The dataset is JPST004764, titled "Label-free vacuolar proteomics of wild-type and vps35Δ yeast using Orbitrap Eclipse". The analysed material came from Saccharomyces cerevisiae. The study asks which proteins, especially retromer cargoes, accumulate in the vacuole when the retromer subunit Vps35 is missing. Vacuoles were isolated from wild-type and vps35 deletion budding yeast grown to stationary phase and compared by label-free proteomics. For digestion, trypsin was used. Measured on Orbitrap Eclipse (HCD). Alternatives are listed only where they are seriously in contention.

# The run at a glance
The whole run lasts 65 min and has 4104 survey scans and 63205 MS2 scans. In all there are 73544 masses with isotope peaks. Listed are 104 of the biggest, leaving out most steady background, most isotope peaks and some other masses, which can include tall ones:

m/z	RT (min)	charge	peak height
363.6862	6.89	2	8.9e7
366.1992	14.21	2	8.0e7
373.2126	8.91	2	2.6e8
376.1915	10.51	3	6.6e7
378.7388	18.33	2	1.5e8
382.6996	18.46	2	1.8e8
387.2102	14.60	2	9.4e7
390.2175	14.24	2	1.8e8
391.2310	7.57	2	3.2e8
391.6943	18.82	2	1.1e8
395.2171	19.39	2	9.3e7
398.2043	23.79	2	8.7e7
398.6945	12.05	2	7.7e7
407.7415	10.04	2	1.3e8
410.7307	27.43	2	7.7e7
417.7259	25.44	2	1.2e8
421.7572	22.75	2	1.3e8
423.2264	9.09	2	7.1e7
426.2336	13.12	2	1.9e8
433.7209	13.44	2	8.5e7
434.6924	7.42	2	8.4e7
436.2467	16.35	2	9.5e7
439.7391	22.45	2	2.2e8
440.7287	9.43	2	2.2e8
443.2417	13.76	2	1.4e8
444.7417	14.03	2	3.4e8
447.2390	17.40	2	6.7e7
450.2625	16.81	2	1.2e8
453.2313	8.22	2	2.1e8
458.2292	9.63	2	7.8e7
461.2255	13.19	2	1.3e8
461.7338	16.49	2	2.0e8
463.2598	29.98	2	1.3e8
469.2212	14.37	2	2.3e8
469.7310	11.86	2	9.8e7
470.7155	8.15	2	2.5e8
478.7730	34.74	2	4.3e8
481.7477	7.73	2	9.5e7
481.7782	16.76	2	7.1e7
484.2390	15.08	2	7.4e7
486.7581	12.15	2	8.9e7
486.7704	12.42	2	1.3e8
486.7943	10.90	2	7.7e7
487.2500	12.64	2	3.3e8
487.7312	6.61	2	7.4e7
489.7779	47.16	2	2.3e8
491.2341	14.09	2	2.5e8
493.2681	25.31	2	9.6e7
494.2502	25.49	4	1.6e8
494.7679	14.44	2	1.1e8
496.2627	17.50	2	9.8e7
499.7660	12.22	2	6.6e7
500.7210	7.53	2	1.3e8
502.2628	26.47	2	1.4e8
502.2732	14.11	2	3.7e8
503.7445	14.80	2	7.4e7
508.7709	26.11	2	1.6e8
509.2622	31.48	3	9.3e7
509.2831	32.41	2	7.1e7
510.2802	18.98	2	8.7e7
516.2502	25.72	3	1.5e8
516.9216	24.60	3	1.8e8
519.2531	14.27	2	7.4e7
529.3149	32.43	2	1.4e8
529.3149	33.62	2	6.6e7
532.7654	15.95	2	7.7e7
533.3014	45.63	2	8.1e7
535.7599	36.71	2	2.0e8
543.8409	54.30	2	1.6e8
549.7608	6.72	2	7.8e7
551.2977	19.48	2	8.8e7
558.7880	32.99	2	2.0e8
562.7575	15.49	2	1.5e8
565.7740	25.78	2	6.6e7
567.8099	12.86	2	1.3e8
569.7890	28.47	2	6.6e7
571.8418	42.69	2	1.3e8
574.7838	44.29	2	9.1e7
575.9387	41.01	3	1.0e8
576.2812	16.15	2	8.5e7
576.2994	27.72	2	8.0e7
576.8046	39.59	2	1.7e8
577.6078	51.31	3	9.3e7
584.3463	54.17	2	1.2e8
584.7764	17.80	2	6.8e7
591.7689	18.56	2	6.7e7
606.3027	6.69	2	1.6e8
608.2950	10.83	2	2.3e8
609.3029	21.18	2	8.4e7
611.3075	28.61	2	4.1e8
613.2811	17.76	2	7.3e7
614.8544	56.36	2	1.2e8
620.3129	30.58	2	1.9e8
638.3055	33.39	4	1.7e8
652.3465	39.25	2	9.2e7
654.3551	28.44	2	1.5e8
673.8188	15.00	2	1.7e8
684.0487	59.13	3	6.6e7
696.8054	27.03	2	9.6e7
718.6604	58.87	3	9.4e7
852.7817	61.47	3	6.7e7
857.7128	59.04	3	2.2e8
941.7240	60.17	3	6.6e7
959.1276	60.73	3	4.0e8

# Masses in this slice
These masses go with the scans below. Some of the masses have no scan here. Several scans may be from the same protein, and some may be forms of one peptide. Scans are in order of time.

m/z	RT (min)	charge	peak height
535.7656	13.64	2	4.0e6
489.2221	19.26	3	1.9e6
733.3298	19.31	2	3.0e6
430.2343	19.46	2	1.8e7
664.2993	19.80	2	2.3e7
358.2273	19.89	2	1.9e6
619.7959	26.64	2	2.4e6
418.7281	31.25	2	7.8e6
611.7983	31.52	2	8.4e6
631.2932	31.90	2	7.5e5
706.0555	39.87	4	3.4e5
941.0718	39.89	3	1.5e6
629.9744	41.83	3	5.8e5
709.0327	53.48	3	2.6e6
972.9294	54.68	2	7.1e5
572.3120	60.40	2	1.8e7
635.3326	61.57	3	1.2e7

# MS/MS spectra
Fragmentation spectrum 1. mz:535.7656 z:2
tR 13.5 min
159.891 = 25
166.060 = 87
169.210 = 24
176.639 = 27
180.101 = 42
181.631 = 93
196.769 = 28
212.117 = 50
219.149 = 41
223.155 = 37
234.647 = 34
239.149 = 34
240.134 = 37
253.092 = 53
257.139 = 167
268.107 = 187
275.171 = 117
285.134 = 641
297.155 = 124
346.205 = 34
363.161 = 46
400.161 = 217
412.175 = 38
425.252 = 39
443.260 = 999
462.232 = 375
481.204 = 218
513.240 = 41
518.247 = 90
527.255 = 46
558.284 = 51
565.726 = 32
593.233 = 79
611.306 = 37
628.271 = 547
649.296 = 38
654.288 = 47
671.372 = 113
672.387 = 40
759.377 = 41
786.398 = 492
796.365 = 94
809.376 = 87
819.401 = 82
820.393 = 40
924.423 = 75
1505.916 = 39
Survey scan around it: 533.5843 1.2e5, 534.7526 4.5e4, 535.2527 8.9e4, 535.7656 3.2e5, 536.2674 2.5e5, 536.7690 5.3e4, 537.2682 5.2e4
Candidates:
- FHDLDPAQK (firm, 99%)
Protein: Calcium-transporting ATPase 2 (PMC1, P38929)
Annotated peaks:
253.092  internal HD
257.139  a2
275.171  y2
285.134  b2
297.155  internal PAQ
346.205  y3
400.161  b3
425.252  y4-H2O
443.260  y4
462.232  y8^2
481.204  internal HDLD
513.240  b4
527.255  parent-NH3^2
558.284  y5
628.271  b5
671.372  y6
786.398  y7
796.365  b7
924.423  b8

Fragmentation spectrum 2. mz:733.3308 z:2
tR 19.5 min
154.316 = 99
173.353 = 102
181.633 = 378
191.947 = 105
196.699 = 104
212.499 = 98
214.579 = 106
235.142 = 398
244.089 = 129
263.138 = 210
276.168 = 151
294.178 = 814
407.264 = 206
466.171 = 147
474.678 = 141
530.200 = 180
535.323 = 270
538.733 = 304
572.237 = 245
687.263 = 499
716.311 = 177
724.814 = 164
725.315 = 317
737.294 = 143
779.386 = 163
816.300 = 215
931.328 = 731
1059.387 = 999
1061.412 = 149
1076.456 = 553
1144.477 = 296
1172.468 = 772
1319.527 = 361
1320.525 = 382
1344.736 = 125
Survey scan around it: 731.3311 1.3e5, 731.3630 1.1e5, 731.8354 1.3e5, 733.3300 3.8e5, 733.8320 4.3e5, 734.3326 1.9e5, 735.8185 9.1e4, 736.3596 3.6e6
Candidates:
- GNREDDEDQLFK (firm, 99%)
Protein: Calcium-transporting ATPase 2 (PMC1, P38929)
Annotated peaks:
244.089  internal DQ
276.168  y2-H2O
294.178  y2
407.264  y3
466.171  b8^2
530.200  b9^2
535.323  y4
572.237  b5
687.263  b6
724.814  parent-NH3^2
779.386  y6
816.300  b7
931.328  b8
1059.387  b9
1144.477  a10
1172.468  b10
1319.527  b11
1320.525  b11 13C

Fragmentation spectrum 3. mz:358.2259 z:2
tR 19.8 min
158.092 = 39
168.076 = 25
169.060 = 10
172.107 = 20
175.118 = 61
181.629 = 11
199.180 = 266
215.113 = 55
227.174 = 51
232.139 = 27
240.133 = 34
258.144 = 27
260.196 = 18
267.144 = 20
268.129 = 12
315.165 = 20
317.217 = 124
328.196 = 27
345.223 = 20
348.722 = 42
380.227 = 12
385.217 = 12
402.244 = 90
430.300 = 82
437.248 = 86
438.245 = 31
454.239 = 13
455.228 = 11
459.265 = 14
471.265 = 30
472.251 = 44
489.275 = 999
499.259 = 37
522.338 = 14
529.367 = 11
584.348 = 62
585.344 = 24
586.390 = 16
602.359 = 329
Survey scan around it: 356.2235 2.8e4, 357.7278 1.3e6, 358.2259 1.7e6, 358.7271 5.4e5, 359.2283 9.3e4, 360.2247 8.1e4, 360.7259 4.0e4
Candidates:
- ILSGLGR (firm, 99%)
Protein: Calcium-transporting ATPase 2 (PMC1, P38929)
Annotated peaks:
158.092  y1-NH3
175.118  y1
199.180  a2
215.113  y2-NH3
227.174  b2
232.139  y2
240.133  internal LSG-H2O
258.144  internal LSG
315.165  internal SGLG
328.196  y3-NH3
345.223  y3
385.217  y4-NH3
402.244  y4
471.265  y5-H2O
472.251  y5-NH3
489.275  y5
584.348  y6-H2O
602.359  y6

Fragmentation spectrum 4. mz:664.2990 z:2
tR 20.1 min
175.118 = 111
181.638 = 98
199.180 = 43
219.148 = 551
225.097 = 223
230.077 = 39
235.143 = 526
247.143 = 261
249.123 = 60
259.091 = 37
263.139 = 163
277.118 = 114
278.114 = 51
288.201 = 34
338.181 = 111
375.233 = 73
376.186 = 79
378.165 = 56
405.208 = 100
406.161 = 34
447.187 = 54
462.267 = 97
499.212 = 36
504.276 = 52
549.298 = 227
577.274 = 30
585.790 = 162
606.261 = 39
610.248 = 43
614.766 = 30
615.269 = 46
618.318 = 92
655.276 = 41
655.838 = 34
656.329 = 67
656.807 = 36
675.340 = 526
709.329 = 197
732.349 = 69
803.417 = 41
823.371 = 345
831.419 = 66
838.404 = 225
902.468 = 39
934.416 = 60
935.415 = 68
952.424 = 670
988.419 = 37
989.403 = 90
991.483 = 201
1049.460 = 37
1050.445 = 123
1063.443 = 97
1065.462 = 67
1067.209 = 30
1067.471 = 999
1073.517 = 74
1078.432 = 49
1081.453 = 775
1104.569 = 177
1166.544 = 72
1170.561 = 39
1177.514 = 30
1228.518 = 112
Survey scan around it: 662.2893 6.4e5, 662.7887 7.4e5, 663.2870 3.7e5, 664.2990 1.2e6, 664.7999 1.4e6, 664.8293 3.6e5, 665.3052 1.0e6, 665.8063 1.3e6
Candidates:
- VFEENC(+57.02)SSSLR (firm, 99%)
Protein: Calcium-transporting ATPase 2 (PMC1, P38929)
Annotated peaks:
175.118  y1
219.148  a2
247.143  b2
249.123  internal FE-CO
259.091  internal EE
277.118  internal FE
288.201  y2
375.233  y3
376.186  b3
406.161  internal FEE
462.267  y4
549.298  y5
614.766  y10^2
709.329  y6
823.371  y7
1063.443  y9-H2O
1081.453  y9
1228.518  y10

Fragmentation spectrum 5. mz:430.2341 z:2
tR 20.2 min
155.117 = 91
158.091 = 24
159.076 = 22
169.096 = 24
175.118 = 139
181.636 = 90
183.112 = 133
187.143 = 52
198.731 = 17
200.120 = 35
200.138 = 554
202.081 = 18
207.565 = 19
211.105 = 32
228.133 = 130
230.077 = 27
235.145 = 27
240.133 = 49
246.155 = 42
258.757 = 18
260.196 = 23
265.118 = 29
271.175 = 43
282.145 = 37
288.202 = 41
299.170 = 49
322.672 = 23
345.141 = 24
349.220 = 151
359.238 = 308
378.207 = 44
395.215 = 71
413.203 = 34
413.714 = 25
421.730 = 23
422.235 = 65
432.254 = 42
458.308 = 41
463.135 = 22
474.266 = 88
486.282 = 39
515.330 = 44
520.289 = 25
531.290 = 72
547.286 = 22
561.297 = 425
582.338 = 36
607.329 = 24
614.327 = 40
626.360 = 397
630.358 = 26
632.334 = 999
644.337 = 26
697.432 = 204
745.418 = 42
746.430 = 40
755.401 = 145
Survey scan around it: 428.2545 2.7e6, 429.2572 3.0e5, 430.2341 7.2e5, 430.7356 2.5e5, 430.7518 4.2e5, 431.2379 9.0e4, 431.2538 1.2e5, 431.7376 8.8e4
Candidates:
- NLASDALR (firm, 99%)
Protein: Calcium-transporting ATPase 2 (PMC1, P38929)
Annotated peaks:
158.091  y1-NH3
159.076  internal AS
175.118  y1
200.138  a2
211.105  b2-NH3
228.133  b2
271.175  a3
282.145  b3-NH3
288.202  y2
299.170  b3
345.141  internal ASDA
359.238  y3
474.266  y4
561.297  y5
614.327  y6-H2O
632.334  y6
745.418  y7

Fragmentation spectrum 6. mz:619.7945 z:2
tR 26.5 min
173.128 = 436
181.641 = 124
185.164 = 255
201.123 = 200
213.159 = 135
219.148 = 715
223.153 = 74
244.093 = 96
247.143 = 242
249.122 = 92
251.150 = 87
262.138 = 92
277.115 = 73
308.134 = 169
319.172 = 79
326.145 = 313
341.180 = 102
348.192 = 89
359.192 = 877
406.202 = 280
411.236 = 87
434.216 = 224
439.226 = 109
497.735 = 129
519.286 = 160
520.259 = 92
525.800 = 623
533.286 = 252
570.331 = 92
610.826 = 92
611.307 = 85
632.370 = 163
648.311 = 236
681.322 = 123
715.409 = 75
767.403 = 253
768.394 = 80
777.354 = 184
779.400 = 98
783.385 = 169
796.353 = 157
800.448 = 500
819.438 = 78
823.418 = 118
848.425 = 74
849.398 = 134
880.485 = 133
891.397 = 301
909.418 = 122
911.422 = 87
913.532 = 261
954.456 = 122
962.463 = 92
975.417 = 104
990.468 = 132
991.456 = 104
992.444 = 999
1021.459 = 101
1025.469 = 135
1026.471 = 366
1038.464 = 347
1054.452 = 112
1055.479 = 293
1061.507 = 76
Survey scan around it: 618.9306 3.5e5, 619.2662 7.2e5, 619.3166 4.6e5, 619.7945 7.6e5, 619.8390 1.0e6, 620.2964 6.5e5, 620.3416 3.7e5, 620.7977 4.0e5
Candidates:
- IADC(+57.02)M(+15.99)LISGSR (good, 90%)
Protein: Calcium-transporting ATPase 2 (PMC1, P38929)
Annotated peaks:
319.172  y3
406.202  y4
519.286  y5
632.370  y6
715.409  y7-CH4SO
779.400  y7
990.468  y9-CH4SO
1054.452  y9
Probably co-isolated: TSHLSLQIPDK (2+), giving y2 262.138, b3 326.145, y3 359.192, b4 439.226, b7 767.403, y7 800.448, b8 880.485, y8 913.532

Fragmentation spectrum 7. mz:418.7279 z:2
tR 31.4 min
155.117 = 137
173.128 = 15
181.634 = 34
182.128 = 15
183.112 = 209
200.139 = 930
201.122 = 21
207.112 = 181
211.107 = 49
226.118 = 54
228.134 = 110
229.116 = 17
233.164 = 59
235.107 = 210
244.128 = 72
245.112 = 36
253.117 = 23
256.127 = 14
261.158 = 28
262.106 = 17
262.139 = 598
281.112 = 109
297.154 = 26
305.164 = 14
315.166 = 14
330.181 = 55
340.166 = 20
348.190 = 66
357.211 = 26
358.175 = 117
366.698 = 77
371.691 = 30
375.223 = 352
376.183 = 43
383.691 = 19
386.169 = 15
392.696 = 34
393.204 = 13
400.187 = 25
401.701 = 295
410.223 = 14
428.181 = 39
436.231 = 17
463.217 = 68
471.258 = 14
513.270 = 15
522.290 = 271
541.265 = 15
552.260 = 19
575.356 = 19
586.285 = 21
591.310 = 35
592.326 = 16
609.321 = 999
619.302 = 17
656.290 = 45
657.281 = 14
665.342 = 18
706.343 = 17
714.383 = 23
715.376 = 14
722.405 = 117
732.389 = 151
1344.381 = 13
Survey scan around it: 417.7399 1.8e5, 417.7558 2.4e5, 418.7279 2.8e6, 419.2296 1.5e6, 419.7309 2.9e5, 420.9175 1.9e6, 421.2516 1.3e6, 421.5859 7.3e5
Candidates:
- NLSFLDK (firm, 99%)
Protein: Calcium-transporting ATPase 2 (PMC1, P38929)
Annotated peaks:
173.128  internal LS-CO
183.112  internal LS-H2O
200.139  a2
201.122  internal LS
207.112  internal SF-CO
211.107  b2-NH3
228.134  b2
229.116  internal LD
233.164  internal FL-CO
235.107  internal SF
244.128  y2-H2O
245.112  y2-NH3
261.158  internal FL
262.139  y2
297.154  b3-H2O
305.164  y5^2
315.166  b3
330.181  internal LSF-H2O
348.190  internal LSF
357.211  y3-H2O
375.223  y3
376.183  internal FLD
463.217  internal SFLD
522.290  y4
591.310  y5-H2O
609.321  y5
722.405  y6

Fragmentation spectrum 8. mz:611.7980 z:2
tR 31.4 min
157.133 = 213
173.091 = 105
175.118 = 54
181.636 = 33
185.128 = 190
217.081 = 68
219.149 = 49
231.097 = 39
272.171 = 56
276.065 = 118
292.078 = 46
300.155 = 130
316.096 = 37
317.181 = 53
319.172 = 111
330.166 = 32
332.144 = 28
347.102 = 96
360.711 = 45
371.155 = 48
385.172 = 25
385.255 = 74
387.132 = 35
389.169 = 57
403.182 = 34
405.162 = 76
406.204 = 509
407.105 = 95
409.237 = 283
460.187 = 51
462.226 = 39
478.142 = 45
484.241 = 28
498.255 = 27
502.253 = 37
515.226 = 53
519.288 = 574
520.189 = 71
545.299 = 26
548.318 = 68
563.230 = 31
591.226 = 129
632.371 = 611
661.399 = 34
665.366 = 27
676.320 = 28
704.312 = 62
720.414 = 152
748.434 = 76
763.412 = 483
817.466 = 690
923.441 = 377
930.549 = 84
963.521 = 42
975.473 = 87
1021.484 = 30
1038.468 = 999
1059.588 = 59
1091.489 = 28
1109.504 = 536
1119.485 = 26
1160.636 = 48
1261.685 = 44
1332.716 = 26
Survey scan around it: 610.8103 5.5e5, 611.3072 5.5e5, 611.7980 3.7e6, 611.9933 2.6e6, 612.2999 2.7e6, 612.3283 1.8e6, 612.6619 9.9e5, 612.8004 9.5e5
Compared with scan 6, this peptide measures about 15.99 Da lighter. The peaks in common include scan 6's y3, y4, y5 and y6. Moved by the same mass: scan 6's y7 to 763.412, y9 to 1038.468.
Candidates:
- IADC(+57.02)MLISGSR (firm, 99%)
Protein: Calcium-transporting ATPase 2 (PMC1, P38929)
Annotated peaks:
157.133  a2
175.118  y1
185.128  b2
276.065  internal DC(+57.02)
292.078  internal C(+57.02)M
300.155  b3
319.172  y3
347.102  internal ADC(+57.02)
405.162  internal C(+57.02)ML
406.204  y4
407.105  internal DC(+57.02)M
460.187  b4
462.226  y8^2
478.142  internal ADC(+57.02)M
519.288  y5
520.189  internal DC(+57.02)ML
563.230  a5
591.226  b5
632.371  y6
704.312  b6
763.412  y7
923.441  y8
1038.468  y9
1091.489  y10-H2O
1109.504  y10

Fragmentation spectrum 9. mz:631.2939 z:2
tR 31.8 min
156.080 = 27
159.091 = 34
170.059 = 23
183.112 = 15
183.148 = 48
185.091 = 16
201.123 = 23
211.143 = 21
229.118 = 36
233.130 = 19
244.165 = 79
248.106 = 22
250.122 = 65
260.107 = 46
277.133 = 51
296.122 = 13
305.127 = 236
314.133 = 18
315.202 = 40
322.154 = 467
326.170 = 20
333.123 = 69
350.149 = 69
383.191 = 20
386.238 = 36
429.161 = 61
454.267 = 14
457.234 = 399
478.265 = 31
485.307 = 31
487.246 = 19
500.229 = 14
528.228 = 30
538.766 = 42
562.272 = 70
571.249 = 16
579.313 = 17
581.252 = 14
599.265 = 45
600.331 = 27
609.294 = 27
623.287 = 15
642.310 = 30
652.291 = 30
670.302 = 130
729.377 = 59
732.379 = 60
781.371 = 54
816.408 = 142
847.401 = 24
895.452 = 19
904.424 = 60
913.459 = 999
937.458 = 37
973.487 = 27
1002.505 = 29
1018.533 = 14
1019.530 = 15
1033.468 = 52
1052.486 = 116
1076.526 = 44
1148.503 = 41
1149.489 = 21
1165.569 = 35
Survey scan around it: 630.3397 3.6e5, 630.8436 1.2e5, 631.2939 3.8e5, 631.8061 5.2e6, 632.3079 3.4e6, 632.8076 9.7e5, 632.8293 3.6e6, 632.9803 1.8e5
Candidates:
- LDEGDGISNWR (good, 90%)
Protein: Calcium-transporting ATPase 2 (PMC1, P38929)
Annotated peaks:
159.091  immonium W
201.123  a2
229.118  b2
562.272  y4
732.379  y6
847.401  y7
904.424  y8
1033.468  y9
1148.503  y10

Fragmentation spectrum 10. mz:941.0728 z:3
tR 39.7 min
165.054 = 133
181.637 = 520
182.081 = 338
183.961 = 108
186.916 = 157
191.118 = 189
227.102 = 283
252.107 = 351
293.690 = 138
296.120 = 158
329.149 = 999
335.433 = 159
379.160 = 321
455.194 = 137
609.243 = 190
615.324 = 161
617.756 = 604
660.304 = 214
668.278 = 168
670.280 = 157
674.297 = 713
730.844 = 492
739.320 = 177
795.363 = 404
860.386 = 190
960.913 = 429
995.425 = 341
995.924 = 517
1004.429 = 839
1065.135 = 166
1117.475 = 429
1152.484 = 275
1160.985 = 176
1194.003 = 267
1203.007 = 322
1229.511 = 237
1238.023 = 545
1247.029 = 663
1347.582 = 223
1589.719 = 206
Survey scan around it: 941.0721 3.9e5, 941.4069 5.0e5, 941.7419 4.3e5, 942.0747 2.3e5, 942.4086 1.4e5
Candidates:
- NHTGKHDDEEALLEESDSPESTAFY (good, 90%)
Protein: Calcium-transporting ATPase 2 (PMC1, P38929)
Annotated peaks:
182.081  y1
227.102  internal PE
252.107  b2
329.149  y2
609.243  b11-NH3^2
617.756  b11^2
674.297  b12^2
730.844  b13^2
795.363  b14^2
960.913  b17^2
995.425  b18-H2O^2
995.924  b18-NH3^2
1004.429  b18^2
1117.475  b20^2
1152.484  b21-NH3^2
1160.985  b21^2
1203.007  b22-NH3^2
1238.023  b23-H2O^2
1247.029  b23^2
1347.582  b12
1589.719  b14

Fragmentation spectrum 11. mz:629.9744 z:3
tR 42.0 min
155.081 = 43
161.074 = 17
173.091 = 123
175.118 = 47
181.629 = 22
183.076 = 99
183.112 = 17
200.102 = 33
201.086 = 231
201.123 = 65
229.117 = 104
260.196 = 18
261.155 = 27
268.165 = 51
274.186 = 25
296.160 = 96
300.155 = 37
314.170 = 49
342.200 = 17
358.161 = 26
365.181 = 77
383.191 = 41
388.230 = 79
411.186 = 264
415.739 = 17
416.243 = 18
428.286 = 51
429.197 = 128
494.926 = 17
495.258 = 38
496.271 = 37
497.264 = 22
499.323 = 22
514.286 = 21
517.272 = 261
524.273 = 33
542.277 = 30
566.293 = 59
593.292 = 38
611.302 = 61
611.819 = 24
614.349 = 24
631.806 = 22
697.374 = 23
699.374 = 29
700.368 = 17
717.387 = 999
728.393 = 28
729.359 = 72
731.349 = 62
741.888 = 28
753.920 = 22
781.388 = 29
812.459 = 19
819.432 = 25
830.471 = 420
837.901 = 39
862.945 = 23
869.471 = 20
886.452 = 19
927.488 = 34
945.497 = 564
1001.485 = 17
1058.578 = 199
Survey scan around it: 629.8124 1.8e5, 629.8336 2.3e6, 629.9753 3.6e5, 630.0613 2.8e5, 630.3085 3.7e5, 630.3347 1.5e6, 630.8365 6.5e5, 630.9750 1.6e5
Candidates:
- GMGDVVAVTGDGTNDAPALK (good, 90%)
Protein: Calcium-transporting ATPase 2 (PMC1, P38929)
Annotated peaks:
161.074  a2
260.196  y2
428.286  y4
499.323  y5
614.349  y6
728.393  y7
729.359  b8
1001.485  y10

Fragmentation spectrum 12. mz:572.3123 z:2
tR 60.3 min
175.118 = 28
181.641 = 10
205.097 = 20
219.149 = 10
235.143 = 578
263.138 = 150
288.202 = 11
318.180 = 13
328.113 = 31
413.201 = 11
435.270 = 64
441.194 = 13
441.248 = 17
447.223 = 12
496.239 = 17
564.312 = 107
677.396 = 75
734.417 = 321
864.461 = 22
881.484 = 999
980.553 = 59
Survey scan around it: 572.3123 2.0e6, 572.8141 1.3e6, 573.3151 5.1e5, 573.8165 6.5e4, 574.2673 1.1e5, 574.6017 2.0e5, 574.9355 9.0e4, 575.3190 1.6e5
Candidates:
- YVFGLEFLR (firm, 99%)
Protein: Calcium-transporting ATPase 2 (PMC1, P38929)
Annotated peaks:
175.118  y1
205.097  internal FG
235.143  a2
263.138  b2
288.202  y2
318.180  internal FGL
435.270  y3
441.248  y7^2
447.223  internal FGLE
564.312  y4
677.396  y5
734.417  y6
864.461  y7-NH3
881.484  y7
980.553  y8

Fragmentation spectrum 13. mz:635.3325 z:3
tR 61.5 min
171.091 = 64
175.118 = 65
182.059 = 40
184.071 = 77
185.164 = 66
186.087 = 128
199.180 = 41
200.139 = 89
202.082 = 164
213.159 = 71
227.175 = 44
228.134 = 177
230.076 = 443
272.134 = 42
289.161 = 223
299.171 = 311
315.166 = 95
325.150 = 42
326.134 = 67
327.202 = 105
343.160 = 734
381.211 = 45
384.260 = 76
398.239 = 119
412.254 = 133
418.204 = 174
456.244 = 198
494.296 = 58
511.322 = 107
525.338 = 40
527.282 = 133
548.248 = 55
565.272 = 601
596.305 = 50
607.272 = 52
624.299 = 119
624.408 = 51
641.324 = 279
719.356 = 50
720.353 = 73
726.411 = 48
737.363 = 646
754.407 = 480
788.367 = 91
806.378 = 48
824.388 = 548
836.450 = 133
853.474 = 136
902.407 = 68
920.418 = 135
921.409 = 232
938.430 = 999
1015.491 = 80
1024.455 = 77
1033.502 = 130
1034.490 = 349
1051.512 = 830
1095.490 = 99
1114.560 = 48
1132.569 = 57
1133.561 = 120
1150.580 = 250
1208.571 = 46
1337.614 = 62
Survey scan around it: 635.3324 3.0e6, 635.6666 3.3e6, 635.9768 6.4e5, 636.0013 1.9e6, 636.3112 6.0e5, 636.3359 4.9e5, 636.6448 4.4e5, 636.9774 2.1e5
Candidates:
- NDLLANIVLNSTAFENR (firm, 99%)
Protein: Calcium-transporting ATPase 2 (PMC1, P38929)
Annotated peaks:
175.118  y1
185.164  internal IV-CO
186.087  internal AN
199.180  internal LL-CO
200.139  internal NI-CO
202.082  a2
213.159  internal IV
227.175  internal LL
228.134  internal NI
230.076  b2
272.134  y2-NH3
289.161  y2
299.171  internal LAN
315.166  a3
325.150  b3-H2O
326.134  b3-NH3
327.202  internal NIV
343.160  b3
398.239  internal ANIV
412.254  internal LLAN
418.204  y3
456.244  b4
527.282  b5
548.248  y4-NH3
565.272  y4
624.299  b6-NH3
641.324  b6
726.411  a7
737.363  y6
754.407  b7
806.378  y7-H2O
824.388  y7
836.450  b8-NH3
853.474  b8
920.418  y8-H2O
921.409  y8-NH3
938.430  y8
1033.502  y9-H2O
1034.490  y9-NH3
1051.512  y9
1132.569  y10-H2O
1133.561  y10-NH3
1150.580  y10

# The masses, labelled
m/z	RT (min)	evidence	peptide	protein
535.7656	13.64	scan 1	FHDLDPAQK	PMC1
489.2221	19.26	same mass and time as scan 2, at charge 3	GNREDDEDQLFK	PMC1
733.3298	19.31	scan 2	GNREDDEDQLFK	PMC1
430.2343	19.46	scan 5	NLASDALR	PMC1
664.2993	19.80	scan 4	VFEENC(+57.02)SSSLR	PMC1
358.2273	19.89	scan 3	ILSGLGR	PMC1
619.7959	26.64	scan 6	IADC(+57.02)M(+15.99)LISGSR	PMC1
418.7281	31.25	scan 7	NLSFLDK	PMC1
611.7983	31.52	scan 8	IADC(+57.02)MLISGSR	PMC1
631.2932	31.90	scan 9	LDEGDGISNWR	PMC1
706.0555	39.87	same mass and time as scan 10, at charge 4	NHTGKHDDEEALLEESDSPESTAFY	PMC1
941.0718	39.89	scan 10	NHTGKHDDEEALLEESDSPESTAFY	PMC1
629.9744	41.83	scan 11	GMGDVVAVTGDGTNDAPALK	PMC1
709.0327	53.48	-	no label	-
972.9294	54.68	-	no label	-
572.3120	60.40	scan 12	YVFGLEFLR	PMC1
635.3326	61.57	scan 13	NDLLANIVLNSTAFENR	PMC1

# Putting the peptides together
- Scans 1, 2, 3, 4, 5, 6, 7, 8, 9, 10, 11, 12 and 13: 12 peptides of Calcium-transporting ATPase 2 (PMC1, P38929). These scans cover residues 288-305, 374-382, 486-513, 531-537, 548-559, 680-687, 831-850, 1038-1048, 1139-1147 and 1149-1173 of its 1173 residues.